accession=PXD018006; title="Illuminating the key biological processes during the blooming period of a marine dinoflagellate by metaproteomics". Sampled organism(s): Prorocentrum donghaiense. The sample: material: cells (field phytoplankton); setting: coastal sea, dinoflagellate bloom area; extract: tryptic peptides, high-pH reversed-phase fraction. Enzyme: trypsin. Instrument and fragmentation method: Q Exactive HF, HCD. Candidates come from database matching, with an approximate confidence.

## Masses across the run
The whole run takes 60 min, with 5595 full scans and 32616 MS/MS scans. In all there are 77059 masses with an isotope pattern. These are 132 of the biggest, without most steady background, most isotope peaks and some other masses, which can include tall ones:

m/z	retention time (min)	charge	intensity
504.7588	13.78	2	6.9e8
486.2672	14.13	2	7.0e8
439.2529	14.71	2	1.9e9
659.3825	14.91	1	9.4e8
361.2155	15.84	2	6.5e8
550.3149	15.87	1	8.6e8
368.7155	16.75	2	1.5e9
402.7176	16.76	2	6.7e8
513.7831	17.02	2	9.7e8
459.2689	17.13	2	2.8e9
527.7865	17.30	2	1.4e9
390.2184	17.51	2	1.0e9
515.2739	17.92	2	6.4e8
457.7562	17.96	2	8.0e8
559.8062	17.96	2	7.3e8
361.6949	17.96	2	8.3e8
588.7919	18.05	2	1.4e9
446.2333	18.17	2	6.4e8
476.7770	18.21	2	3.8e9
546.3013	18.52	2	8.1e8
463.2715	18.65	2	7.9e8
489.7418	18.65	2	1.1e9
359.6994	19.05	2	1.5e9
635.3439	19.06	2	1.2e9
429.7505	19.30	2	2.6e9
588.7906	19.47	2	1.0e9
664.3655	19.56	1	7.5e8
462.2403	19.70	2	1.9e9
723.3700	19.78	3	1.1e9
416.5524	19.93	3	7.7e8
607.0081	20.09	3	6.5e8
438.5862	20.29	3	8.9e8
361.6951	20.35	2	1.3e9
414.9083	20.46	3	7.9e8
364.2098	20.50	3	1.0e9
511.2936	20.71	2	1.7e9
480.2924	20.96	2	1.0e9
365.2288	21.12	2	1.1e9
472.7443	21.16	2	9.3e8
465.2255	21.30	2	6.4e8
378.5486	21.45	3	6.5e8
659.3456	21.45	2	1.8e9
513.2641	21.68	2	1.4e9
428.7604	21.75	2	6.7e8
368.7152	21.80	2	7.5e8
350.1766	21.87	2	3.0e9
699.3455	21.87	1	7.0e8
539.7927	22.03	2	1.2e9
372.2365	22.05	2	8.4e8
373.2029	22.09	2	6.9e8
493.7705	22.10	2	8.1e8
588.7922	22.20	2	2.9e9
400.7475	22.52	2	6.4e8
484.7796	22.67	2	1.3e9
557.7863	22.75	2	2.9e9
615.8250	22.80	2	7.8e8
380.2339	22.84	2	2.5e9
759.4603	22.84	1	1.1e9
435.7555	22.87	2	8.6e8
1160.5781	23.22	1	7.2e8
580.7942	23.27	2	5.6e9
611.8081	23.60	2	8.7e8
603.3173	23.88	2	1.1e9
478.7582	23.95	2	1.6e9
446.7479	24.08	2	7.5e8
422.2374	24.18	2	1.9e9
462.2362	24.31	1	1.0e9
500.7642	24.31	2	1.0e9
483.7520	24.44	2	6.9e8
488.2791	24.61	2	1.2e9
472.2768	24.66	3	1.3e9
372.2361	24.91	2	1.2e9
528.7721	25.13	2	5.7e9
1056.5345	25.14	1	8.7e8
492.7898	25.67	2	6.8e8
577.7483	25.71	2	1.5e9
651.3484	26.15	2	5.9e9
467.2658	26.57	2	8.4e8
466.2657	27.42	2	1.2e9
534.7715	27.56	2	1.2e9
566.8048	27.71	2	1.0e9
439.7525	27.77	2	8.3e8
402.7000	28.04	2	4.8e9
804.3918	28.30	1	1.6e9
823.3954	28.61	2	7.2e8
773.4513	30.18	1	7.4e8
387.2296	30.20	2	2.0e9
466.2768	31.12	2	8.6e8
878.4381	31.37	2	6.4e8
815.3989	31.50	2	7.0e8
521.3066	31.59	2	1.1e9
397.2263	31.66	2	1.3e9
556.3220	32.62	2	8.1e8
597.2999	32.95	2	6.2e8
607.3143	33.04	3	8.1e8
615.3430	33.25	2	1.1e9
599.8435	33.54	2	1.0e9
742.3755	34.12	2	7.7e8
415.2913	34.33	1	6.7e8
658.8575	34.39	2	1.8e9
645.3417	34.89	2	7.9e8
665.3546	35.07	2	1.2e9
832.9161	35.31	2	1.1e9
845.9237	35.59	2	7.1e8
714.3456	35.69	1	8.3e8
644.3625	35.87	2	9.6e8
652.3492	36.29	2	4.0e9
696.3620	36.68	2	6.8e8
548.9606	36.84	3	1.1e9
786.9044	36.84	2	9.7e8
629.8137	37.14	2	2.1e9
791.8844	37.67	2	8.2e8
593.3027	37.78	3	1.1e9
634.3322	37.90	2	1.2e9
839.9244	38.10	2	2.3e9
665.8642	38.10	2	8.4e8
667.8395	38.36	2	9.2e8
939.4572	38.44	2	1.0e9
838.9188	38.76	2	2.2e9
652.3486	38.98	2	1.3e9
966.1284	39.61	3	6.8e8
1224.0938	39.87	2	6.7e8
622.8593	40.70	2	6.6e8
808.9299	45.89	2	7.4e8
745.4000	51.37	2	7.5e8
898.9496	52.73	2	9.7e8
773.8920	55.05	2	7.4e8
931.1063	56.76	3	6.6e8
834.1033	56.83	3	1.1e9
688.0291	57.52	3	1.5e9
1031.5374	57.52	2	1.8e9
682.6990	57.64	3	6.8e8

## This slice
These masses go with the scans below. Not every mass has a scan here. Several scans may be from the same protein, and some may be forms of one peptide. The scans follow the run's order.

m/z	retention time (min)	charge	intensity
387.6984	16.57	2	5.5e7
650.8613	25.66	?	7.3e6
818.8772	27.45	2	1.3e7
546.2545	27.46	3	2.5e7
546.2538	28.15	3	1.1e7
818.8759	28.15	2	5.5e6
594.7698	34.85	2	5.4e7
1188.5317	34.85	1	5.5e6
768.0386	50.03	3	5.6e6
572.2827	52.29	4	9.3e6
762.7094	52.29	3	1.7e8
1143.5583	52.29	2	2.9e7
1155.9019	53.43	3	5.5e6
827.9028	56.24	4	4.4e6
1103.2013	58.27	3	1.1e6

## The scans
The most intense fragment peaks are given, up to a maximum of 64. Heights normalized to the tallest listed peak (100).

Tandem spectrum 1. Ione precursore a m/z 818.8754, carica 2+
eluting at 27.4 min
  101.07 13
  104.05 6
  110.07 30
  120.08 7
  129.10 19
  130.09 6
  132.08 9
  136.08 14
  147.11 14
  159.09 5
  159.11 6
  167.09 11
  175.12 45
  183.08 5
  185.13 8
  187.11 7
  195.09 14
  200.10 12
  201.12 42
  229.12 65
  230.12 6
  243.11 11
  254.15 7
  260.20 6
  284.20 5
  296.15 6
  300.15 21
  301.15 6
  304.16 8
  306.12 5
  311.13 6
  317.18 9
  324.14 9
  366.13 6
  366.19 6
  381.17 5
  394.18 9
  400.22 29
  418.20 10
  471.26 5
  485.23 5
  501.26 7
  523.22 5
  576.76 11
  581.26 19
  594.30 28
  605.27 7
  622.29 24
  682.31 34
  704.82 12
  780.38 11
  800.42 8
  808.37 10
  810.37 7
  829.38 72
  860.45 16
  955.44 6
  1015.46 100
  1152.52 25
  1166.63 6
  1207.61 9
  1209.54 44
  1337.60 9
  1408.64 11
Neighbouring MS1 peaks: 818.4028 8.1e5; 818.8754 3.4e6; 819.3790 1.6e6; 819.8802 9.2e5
ID: VEAQGHWFTYNER, 0.99
Protein: Proteasome alpha-type subunits domain-containing protein (PCOR1329_LOCUS19289, A0ABN9RCJ1, Prorocentrum cordatum)
Assigned peaks: 101.07 -> Imm-Q; 110.07 -> Imm-H; 120.08 -> Imm-F; 136.08 -> Imm-Y; 159.09 -> Imm-W; 167.09 -> int GH-CO; 175.12 -> y_1; 195.09 -> int GH; 200.10 -> int AQ; 201.12 -> a_2; 229.12 -> b_2; 296.15 -> int HW-CO; 300.15 -> b_3; 304.16 -> y_2; 324.14 -> int HW; 381.17 -> int GHW; 394.18 -> int AQGH; 418.20 -> y_3; 485.23 -> b_5; 576.76 -> y_8 2+; 581.26 -> y_4; 594.30 -> a_6; 605.27 -> y_9 2+; 622.29 -> b_6; 682.31 -> y_5; 704.82 -> y_11 2+; 780.38 -> a_7; 808.37 -> b_7; 810.37 -> p-NH3 2+; 829.38 -> y_6; 955.44 -> b_8; 1015.46 -> y_7; 1152.52 -> y_8; 1209.54 -> y_9; 1337.60 -> y_10; 1408.64 -> y_11

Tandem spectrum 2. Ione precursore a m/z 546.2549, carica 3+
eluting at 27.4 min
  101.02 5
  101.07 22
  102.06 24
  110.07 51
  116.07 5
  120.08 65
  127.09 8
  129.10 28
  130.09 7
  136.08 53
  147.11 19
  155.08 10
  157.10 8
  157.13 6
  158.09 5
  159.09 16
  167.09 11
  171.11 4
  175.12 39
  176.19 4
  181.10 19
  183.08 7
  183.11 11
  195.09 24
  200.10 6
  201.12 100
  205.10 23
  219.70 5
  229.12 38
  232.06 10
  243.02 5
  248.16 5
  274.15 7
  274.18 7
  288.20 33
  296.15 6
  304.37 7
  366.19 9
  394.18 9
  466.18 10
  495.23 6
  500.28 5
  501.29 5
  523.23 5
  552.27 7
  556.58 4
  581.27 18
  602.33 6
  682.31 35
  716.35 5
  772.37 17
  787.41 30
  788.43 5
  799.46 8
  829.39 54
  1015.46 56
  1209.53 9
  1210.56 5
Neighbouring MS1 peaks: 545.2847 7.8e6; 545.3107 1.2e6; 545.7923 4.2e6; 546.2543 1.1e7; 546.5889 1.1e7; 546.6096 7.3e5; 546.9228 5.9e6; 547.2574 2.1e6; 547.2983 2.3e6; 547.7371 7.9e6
Same neutral mass as scan 1, in a different charge state and at about the same time. Recurring here: that scan's b_2, y_1, y_4, y_5, y_6, y_7 and y_9.
ID: VEAQGHWFTYNER, 0.99
Protein: Proteasome alpha-type subunits domain-containing protein (PCOR1329_LOCUS19289, A0ABN9RCJ1, Prorocentrum cordatum)
Assigned peaks: 101.07 -> Imm-Q; 102.06 -> Imm-E; 110.07 -> Imm-H; 120.08 -> Imm-F; 136.08 -> Imm-Y; 158.09 -> y_1-NH3; 159.09 -> Imm-W; 167.09 -> int GH-CO; 175.12 -> y_1; 195.09 -> int GH; 200.10 -> int AQ; 201.12 -> a_2; 229.12 -> b_2; 394.18 -> int AQGH; 581.27 -> y_4; 682.31 -> y_5; 829.39 -> y_6; 1015.46 -> y_7; 1209.53 -> y_9

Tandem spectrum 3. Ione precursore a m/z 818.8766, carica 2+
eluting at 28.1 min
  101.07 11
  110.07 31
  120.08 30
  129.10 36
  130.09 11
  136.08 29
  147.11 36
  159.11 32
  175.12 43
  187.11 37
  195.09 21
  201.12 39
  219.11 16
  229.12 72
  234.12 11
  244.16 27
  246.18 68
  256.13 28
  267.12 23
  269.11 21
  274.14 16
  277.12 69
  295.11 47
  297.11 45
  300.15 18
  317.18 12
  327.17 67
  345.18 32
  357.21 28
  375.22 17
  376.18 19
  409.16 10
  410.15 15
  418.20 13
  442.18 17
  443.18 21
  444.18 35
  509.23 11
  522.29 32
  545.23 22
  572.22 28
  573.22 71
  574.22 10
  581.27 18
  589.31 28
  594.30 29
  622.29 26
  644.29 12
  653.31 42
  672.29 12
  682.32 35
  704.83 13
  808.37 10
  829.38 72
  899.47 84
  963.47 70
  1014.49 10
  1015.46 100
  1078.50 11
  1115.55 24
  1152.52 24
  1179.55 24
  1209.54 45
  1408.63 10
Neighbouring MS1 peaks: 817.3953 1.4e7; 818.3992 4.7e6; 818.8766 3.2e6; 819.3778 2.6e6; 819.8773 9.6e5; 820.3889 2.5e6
The same precursor as scan 1. The peaks in common include scan 1's y_4, y_5, y_6, y_7, y_8, y_9, y_11 and y_11 2+.
ID: VEAQGHWFTYNER, 0.99
Protein: Proteasome alpha-type subunits domain-containing protein (PCOR1329_LOCUS19289, A0ABN9RCJ1, Prorocentrum cordatum)
Assigned peaks: 101.07 -> Imm-Q; 110.07 -> Imm-H; 120.08 -> Imm-F; 136.08 -> Imm-Y; 175.12 -> y_1; 201.12 -> a_2; 229.12 -> b_2; 300.15 -> b_3; 418.20 -> y_3; 581.27 -> y_4; 594.30 -> a_6; 622.29 -> b_6; 682.32 -> y_5; 704.83 -> y_11 2+; 808.37 -> b_7; 829.38 -> y_6; 1015.46 -> y_7; 1152.52 -> y_8; 1209.54 -> y_9; 1408.63 -> y_11

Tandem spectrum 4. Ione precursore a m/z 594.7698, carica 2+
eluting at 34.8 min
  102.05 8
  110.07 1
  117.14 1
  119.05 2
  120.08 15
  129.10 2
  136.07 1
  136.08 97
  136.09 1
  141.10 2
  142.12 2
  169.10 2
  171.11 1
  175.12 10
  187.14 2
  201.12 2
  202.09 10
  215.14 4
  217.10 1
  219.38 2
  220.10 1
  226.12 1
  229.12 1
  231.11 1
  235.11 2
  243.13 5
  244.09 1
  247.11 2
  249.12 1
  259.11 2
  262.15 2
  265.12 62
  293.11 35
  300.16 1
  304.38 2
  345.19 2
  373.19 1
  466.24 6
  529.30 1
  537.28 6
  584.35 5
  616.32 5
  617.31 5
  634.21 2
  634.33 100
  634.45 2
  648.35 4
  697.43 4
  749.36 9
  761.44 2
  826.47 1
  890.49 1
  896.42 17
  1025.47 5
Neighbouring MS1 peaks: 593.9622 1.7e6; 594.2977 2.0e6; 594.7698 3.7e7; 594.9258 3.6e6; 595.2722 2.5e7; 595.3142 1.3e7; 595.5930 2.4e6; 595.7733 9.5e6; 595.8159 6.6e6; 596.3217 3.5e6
ID: YEFDPAGFSR, 0.99
Protein: PARP (PCOR1329_LOCUS49169, A0ABN9ULB0, Prorocentrum cordatum)
Assigned peaks: 102.05 -> Imm-E; 120.08 -> Imm-F; 136.08 -> Imm-Y; 141.10 -> int PA-CO; 169.10 -> int PA; 175.12 -> y_1; 217.10 -> int FS-H2O; 226.12 -> int PAG; 235.11 -> int FS; 262.15 -> y_2; 265.12 -> a_2; 293.11 -> b_2; 373.19 -> int PAGF; 466.24 -> y_4; 537.28 -> y_5; 616.32 -> y_6-H2O; 617.31 -> y_6-NH3; 634.33 -> y_6; 749.36 -> y_7; 896.42 -> y_8; 1025.47 -> y_9

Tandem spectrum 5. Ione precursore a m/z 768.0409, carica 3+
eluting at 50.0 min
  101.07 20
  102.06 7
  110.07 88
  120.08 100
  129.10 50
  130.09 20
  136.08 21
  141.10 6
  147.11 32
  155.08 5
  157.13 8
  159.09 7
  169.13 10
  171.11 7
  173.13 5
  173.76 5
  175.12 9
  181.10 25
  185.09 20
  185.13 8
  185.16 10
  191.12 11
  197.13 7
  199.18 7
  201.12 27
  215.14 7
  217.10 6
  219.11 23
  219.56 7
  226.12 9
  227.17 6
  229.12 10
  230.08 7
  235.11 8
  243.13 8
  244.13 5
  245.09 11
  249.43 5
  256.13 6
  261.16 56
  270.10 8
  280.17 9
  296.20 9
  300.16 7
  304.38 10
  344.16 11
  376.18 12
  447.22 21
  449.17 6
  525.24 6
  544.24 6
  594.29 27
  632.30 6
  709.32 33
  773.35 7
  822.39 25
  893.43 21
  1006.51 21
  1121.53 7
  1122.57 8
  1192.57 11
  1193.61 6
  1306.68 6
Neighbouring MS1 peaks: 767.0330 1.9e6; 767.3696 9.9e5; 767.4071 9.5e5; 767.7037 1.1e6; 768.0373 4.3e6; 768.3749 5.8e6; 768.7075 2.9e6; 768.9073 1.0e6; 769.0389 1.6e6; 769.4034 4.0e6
ID: M[Oxidation]PVESNVHSIADLALDFADNK, 0.99
Protein: Proteasome alpha-type subunits domain-containing protein (PCOR1329_LOCUS19289, A0ABN9RCJ1, Prorocentrum cordatum)
Assigned peaks: 102.06 -> Imm-E; 110.07 -> Imm-H; 120.08 -> Imm-F; 129.10 -> y_1-H2O; 130.09 -> y_1-NH3; 147.11 -> y_1; 157.13 -> int IA-CO; 169.13 -> int PV-CO; 173.13 -> int SI-CO; 181.10 -> b_2-CH4SO; 185.13 -> int IA; 191.12 -> int FA-CO; 197.13 -> int PV; 201.12 -> int SI; 217.10 -> a_2; 219.11 -> int FA; 229.12 -> int VE; 230.08 -> int DN; 244.13 -> y_2-NH3; 245.09 -> b_2; 261.16 -> y_2; 300.16 -> int IAD; 344.16 -> b_3; 376.18 -> y_3; 447.22 -> y_4; 594.29 -> y_5; 709.32 -> y_6; 773.35 -> b_7; 822.39 -> y_7; 893.43 -> y_8; 1006.51 -> y_9; 1121.53 -> y_10; 1192.57 -> y_11

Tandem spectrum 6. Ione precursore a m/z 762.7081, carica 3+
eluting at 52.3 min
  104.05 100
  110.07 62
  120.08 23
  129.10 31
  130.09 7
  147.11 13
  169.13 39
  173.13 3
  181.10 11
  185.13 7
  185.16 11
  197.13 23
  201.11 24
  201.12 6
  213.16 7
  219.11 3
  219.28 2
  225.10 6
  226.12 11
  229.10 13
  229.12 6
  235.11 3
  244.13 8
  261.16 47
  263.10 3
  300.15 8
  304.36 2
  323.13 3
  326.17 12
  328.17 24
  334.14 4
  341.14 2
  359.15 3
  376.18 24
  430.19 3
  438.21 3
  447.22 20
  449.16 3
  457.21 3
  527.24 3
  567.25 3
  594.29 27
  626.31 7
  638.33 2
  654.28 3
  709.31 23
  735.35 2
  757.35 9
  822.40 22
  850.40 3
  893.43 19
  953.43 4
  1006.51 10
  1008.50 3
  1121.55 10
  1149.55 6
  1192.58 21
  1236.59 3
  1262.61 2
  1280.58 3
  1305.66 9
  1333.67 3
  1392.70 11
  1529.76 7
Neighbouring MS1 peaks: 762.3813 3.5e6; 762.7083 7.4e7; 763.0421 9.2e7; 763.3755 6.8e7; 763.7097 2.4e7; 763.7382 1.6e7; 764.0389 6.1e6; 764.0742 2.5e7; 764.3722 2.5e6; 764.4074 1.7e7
Relative to scan 5, the neutral mass is about 16.00 Da lighter. Recurring here: scan 5's y_4, y_5, y_6, y_7, y_8, y_9, y_10 and y_11. Moved by the same mass: scan 5's b_2 to 229.10, b_3 to 328.17, b_7 to 757.35.
ID: MPVESNVHSIADLALDFADNK, 0.99
Protein: Proteasome alpha-type subunits domain-containing protein (PCOR1329_LOCUS19289, A0ABN9RCJ1, Prorocentrum cordatum)
Assigned peaks: 104.05 -> Imm-M; 110.07 -> Imm-H; 120.08 -> Imm-F; 129.10 -> y_1-H2O; 130.09 -> y_1-NH3; 147.11 -> y_1; 169.13 -> int PV-CO; 173.13 -> int SI-CO; 185.13 -> int IA; 197.13 -> int PV; 201.11 -> a_2; 201.12 -> int SI; 219.11 -> int FA; 225.10 -> int HS; 229.10 -> b_2; 229.12 -> int VE; 235.11 -> int DF-CO; 244.13 -> y_2-NH3; 261.16 -> y_2; 263.10 -> int DF; 300.15 -> int IAD; 326.17 -> int PVE; 328.17 -> b_3; 334.14 -> int DFA; 359.15 -> y_3-NH3; 376.18 -> y_3; 430.19 -> y_4-NH3; 438.21 -> int SNVH; 447.22 -> y_4; 449.16 -> int DFAD; 457.21 -> b_4; 527.24 -> int PVESN; 594.29 -> y_5; 626.31 -> int PVESNV; 709.31 -> y_6; 757.35 -> b_7; 822.40 -> y_7; 893.43 -> y_8; 1006.51 -> y_9; 1121.55 -> y_10; 1192.58 -> y_11; 1280.58 -> b_12; 1305.66 -> y_12; 1392.70 -> y_13; 1529.76 -> y_14

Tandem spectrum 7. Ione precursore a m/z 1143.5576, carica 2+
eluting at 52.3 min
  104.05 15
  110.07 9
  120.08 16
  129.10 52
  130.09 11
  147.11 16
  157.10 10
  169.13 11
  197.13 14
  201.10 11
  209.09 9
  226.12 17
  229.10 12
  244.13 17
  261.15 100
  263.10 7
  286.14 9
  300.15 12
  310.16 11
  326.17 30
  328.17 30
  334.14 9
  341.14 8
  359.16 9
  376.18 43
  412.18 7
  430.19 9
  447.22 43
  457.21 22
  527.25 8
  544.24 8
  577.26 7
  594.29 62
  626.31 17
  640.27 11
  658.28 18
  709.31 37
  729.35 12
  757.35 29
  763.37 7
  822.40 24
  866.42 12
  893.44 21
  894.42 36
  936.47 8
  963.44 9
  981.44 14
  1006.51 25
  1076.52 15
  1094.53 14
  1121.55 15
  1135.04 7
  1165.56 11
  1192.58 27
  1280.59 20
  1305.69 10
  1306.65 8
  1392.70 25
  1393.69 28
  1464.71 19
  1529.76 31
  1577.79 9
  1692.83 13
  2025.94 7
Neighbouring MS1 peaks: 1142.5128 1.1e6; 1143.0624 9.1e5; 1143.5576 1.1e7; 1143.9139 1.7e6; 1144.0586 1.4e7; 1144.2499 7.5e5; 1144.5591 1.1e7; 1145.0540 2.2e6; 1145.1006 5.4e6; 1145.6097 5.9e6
Same neutral mass as scan 6, at another charge and at about the same time. The peaks in common include scan 6's y_6, y_7, y_8, y_9, y_10, y_11, y_13 and y_14.
ID: MPVESNVHSIADLALDFADNK, 0.99
Protein: Proteasome alpha-type subunits domain-containing protein (PCOR1329_LOCUS19289, A0ABN9RCJ1, Prorocentrum cordatum)
Assigned peaks: 104.05 -> Imm-M; 110.07 -> Imm-H; 120.08 -> Imm-F; 129.10 -> y_1-H2O; 130.09 -> y_1-NH3; 147.11 -> y_1; 169.13 -> int PV-CO; 197.13 -> int PV; 201.10 -> a_2; 229.10 -> b_2; 244.13 -> y_2-NH3; 261.15 -> y_2; 263.10 -> int DF; 300.15 -> int IAD; 310.16 -> b_3-H2O; 326.17 -> int PVE; 328.17 -> b_3; 334.14 -> int DFA; 359.16 -> y_3-NH3; 376.18 -> y_3; 430.19 -> y_4-NH3; 447.22 -> y_4; 457.21 -> b_4; 527.25 -> int PVESN; 544.24 -> b_5; 577.26 -> y_5-NH3; 594.29 -> y_5; 626.31 -> int PVESNV; 640.27 -> b_6-H2O; 658.28 -> b_6; 709.31 -> y_6; 729.35 -> a_7; 757.35 -> b_7; 822.40 -> y_7; 866.42 -> a_8; 893.44 -> y_8; 894.42 -> b_8; 963.44 -> b_9-H2O; 981.44 -> b_9; 1006.51 -> y_9; 1076.52 -> b_10-H2O; 1094.53 -> b_10; 1121.55 -> y_10; 1135.04 -> p-NH3 2+; 1165.56 -> b_11; 1192.58 -> y_11; 1280.59 -> b_12; 1392.70 -> y_13; 1393.69 -> b_13; 1464.71 -> b_14; 1529.76 -> y_14; 1577.79 -> b_15; 1692.83 -> b_16; 2025.94 -> b_19

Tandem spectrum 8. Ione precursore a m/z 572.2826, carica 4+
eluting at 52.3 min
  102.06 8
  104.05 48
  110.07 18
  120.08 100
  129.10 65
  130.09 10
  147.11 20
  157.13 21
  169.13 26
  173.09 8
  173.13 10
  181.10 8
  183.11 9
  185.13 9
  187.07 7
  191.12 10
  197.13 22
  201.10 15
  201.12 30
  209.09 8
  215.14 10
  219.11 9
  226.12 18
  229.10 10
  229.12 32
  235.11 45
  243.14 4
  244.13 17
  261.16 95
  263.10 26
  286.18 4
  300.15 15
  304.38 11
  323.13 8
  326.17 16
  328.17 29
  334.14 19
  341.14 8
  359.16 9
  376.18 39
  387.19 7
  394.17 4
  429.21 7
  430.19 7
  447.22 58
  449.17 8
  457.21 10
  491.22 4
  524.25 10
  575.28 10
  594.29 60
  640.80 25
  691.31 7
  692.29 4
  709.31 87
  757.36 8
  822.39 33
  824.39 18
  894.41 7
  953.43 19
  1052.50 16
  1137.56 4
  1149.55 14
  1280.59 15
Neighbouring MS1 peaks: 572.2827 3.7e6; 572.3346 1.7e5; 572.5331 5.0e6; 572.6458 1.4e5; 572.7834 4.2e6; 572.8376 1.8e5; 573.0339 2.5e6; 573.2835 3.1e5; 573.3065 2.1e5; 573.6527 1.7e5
The same neutral mass as scan 7, in a different charge state and at about the same time. Shared peaks include that scan's b_12, y_1, y_2, y_3, y_4, y_5, y_6 and y_7.
ID: MPVESNVHSIADLALDFADNK, 0.99
Protein: Proteasome alpha-type subunits domain-containing protein (PCOR1329_LOCUS19289, A0ABN9RCJ1, Prorocentrum cordatum)
Assigned peaks: 102.06 -> Imm-E; 104.05 -> Imm-M; 110.07 -> Imm-H; 120.08 -> Imm-F; 129.10 -> y_1-H2O; 130.09 -> y_1-NH3; 147.11 -> y_1; 157.13 -> int IA-CO; 169.13 -> int PV-CO; 173.13 -> int SI-CO; 183.11 -> int SI-H2O; 185.13 -> int IA; 187.07 -> int AD; 191.12 -> int FA-CO; 197.13 -> int PV; 201.10 -> a_2; 201.12 -> int SI; 219.11 -> int FA; 229.10 -> b_2; 229.12 -> int VE; 235.11 -> int DF-CO; 244.13 -> y_2-NH3; 261.16 -> y_2; 263.10 -> int DF; 300.15 -> int IAD; 326.17 -> int PVE; 328.17 -> b_3; 334.14 -> int DFA; 359.16 -> y_3-NH3; 376.18 -> y_3; 387.19 -> int SIAD; 429.21 -> y_4-H2O; 430.19 -> y_4-NH3; 447.22 -> y_4; 449.17 -> int DFAD; 457.21 -> b_4; 491.22 -> b_9 2+; 594.29 -> y_5; 640.80 -> b_12 2+; 691.31 -> y_6-H2O; 692.29 -> y_6-NH3; 709.31 -> y_6; 757.36 -> b_7; 822.39 -> y_7; 894.41 -> b_8; 1280.59 -> b_12

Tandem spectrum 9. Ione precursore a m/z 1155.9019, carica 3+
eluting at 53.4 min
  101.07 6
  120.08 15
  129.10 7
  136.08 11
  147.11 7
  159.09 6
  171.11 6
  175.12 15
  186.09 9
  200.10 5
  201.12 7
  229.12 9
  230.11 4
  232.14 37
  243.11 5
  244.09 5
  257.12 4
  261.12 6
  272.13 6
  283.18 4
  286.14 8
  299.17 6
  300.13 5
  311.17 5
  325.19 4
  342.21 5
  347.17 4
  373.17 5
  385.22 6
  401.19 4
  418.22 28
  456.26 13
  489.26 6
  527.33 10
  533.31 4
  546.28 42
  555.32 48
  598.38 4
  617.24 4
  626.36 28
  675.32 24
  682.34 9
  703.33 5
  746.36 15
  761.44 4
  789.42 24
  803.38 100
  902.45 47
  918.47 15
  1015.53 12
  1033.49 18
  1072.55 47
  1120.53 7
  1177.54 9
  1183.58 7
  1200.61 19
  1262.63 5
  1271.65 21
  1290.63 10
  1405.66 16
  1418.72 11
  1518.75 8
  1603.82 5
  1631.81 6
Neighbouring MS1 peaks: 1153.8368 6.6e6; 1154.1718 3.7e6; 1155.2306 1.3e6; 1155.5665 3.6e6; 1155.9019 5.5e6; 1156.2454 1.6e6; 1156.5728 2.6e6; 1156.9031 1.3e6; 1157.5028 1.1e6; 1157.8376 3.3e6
ID: RDLAVAYEDSGIDLLDNGQFAQGLVGAEGAWGR selected as M+2, 0.70; RDLAVAYEDSGIDLLDN[Deamidated]GQFAQGLVGAEGAWGR selected as M+1, 0.25
The extra dalton could be deamidation or an isotope peak.
Protein: PARP (PCOR1329_LOCUS49169, A0ABN9ULB0, Prorocentrum cordatum)
Assigned peaks for the leading candidate: 101.07 -> Imm-Q; 120.08 -> Imm-F; 136.08 -> Imm-Y; 159.09 -> Imm-W; 171.11 -> int AV; 175.12 -> y_1; 186.09 -> int GQ; 200.10 -> int AQ; 201.12 -> int DL-CO; 229.12 -> int DL; 232.14 -> y_2; 257.12 -> int AQG; 272.13 -> b_2; 286.14 -> int GID; 299.17 -> int QGL; 300.13 -> int NGQ; 347.17 -> int QFA; 373.17 -> int DSGI; 385.22 -> b_3; 401.19 -> y_3-NH3; 418.22 -> y_3; 456.26 -> b_4; 489.26 -> y_4; 527.33 -> a_5; 546.28 -> y_5; 555.32 -> b_5; 626.36 -> b_6; 675.32 -> y_6; 703.33 -> b_13 2+; 746.36 -> y_7; 789.42 -> b_7; 803.38 -> y_8; 902.45 -> y_9; 918.47 -> b_8; 1015.53 -> y_10; 1033.49 -> b_9; 1072.55 -> y_11; 1120.53 -> b_10; 1177.54 -> b_11; 1183.58 -> y_12-NH3; 1200.61 -> y_12; 1271.65 -> y_13; 1290.63 -> b_12; 1405.66 -> b_13; 1418.72 -> y_14; 1518.75 -> b_14; 1631.81 -> b_15

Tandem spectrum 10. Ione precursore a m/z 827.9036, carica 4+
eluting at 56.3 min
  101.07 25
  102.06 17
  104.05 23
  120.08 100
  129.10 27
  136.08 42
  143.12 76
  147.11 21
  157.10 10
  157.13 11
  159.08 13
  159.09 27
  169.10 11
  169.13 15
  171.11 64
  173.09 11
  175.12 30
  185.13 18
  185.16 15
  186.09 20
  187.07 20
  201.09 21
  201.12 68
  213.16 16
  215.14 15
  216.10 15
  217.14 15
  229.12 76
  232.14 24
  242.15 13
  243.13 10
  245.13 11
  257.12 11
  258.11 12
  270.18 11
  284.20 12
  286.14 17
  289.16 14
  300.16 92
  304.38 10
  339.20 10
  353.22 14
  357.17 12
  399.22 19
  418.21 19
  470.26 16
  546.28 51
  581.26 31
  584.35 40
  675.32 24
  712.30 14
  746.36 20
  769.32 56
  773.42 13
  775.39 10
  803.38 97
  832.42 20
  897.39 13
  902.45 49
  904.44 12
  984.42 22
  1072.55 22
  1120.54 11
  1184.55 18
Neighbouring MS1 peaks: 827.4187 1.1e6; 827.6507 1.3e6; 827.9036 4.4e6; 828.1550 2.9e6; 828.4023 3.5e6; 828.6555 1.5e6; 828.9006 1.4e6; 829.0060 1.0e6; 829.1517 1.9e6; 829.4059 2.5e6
ID: DLAVAYEDSGIDLLDNGQFAQGLVGAEGAWGR selected as M+1, 0.75; DLAVAYEDSGIDLLDN[Deamidated]GQFAQGLVGAEGAWGR, 0.10
The extra dalton could be deamidation or an isotope peak.
Protein: PARP (PCOR1329_LOCUS49169, A0ABN9ULB0, Prorocentrum cordatum)
Assigned peaks for the leading candidate: 101.07 -> Imm-Q; 102.06 -> Imm-E; 120.08 -> Imm-F; 129.10 -> int VG-CO; 136.08 -> Imm-Y; 143.12 -> int AV-CO; 157.10 -> int VG; 157.13 -> int LA-CO; 159.08 -> int EG-CO; 159.09 -> Imm-W; 171.11 -> int AV; 173.09 -> int AE-CO; 175.12 -> y_1; 185.13 -> int LA; 185.16 -> int LV-CO; 186.09 -> int GQ; 187.07 -> int EG; 201.09 -> int AE; 201.12 -> a_2; 213.16 -> int LV; 229.12 -> b_2; 232.14 -> y_2; 242.15 -> int AVA; 245.13 -> y_4 2+; 257.12 -> int AQG; 258.11 -> int GAE; 270.18 -> int GLV; 284.20 -> int LAV; 286.14 -> int GID; 300.16 -> b_3; 357.17 -> int VGAE; 399.22 -> b_4; 418.21 -> y_3; 470.26 -> b_5; 546.28 -> y_5; 675.32 -> y_6; 746.36 -> y_7; 803.38 -> y_8; 902.45 -> y_9; 1072.55 -> y_11

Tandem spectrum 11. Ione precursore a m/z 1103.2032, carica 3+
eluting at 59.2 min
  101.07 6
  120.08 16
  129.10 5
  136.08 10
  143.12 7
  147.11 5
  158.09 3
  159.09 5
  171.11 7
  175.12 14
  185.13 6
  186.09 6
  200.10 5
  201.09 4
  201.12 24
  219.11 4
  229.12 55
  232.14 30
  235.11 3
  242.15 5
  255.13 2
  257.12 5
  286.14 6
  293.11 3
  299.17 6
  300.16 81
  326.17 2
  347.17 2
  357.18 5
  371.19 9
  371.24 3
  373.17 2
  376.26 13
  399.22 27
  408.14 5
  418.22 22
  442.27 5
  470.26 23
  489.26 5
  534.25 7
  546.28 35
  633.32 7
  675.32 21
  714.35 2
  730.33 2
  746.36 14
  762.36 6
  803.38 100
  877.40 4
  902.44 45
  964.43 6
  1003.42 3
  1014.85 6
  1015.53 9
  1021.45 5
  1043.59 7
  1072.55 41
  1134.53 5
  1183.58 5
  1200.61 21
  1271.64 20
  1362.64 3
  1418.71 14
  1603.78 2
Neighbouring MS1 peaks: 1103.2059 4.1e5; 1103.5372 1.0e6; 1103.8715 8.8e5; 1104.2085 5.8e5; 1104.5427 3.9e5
ID: DLAVAYEDSGIDLLDNGQFAQGLVGAEGAWGR, 0.99
Protein: PARP (PCOR1329_LOCUS49169, A0ABN9ULB0, Prorocentrum cordatum)
Assigned peaks: 101.07 -> Imm-Q; 120.08 -> Imm-F; 136.08 -> Imm-Y; 143.12 -> int AV-CO; 158.09 -> y_1-NH3; 159.09 -> Imm-W; 171.11 -> int AV; 175.12 -> y_1; 185.13 -> int LA; 186.09 -> int GQ; 200.10 -> int AQ; 201.09 -> int AE; 201.12 -> a_2; 219.11 -> int FA; 229.12 -> b_2; 232.14 -> y_2; 235.11 -> int AY; 242.15 -> int AVA; 257.12 -> int AQG; 286.14 -> int GID; 293.11 -> int YE; 299.17 -> int QGL; 300.16 -> b_3; 347.17 -> int QFA; 357.18 -> int VGAE; 373.17 -> int DSGI; 399.22 -> b_4; 408.14 -> int YED; 418.22 -> y_3; 442.27 -> a_5; 470.26 -> b_5; 489.26 -> y_4; 546.28 -> y_5; 633.32 -> b_6; 675.32 -> y_6; 746.36 -> y_7; 762.36 -> b_7; 803.38 -> y_8; 877.40 -> b_8; 902.44 -> y_9; 964.43 -> b_9; 1003.42 -> b_10-H2O; 1015.53 -> y_10; 1021.45 -> b_10; 1072.55 -> y_11; 1134.53 -> b_11; 1183.58 -> y_12-NH3; 1200.61 -> y_12; 1271.64 -> y_13; 1362.64 -> b_13; 1418.71 -> y_14; 1603.78 -> y_16

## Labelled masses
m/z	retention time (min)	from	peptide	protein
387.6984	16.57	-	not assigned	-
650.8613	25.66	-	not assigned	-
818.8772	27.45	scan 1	VEAQGHWFTYNER	Proteasome alpha-type subunits domain-containing protein (A0ABN9RCJ1)
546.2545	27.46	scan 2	VEAQGHWFTYNER	Proteasome alpha-type subunits domain-containing protein (A0ABN9RCJ1)
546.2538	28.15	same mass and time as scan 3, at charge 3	VEAQGHWFTYNER	Proteasome alpha-type subunits domain-containing protein (A0ABN9RCJ1)
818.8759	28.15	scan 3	VEAQGHWFTYNER	Proteasome alpha-type subunits domain-containing protein (A0ABN9RCJ1)
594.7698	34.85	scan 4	YEFDPAGFSR	PARP (A0ABN9ULB0)
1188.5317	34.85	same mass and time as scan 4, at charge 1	YEFDPAGFSR	PARP (A0ABN9ULB0)
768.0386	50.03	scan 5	M[Oxidation]PVESNVHSIADLALDFADNK	Proteasome alpha-type subunits domain-containing protein (A0ABN9RCJ1)
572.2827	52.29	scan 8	MPVESNVHSIADLALDFADNK	Proteasome alpha-type subunits domain-containing protein (A0ABN9RCJ1)
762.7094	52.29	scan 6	MPVESNVHSIADLALDFADNK	Proteasome alpha-type subunits domain-containing protein (A0ABN9RCJ1)
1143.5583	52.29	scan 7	MPVESNVHSIADLALDFADNK	Proteasome alpha-type subunits domain-containing protein (A0ABN9RCJ1)
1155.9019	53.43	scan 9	RDLAVAYEDSGIDLLDNGQFAQGLVGAEGAWGR selected as M+2 (uncertain)	PARP (A0ABN9ULB0)
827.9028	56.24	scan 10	DLAVAYEDSGIDLLDNGQFAQGLVGAEGAWGR selected as M+1 (uncertain)	PARP (A0ABN9ULB0)
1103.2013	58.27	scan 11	DLAVAYEDSGIDLLDNGQFAQGLVGAEGAWGR	PARP (A0ABN9ULB0)

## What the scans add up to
- Scans 1, 2, 3, 5, 6, 7 and 8: 2 peptides of Proteasome alpha-type subunits domain-containing protein (PCOR1329_LOCUS19289, A0ABN9RCJ1, Prorocentrum cordatum). These scans cover residues 173-206 of its 338 residues.
- Scans 4, 9, 10 and 11: 3 peptides of PARP (PCOR1329_LOCUS49169, A0ABN9ULB0, Prorocentrum cordatum). These scans cover residues 1882-1924 of its 1993 residues.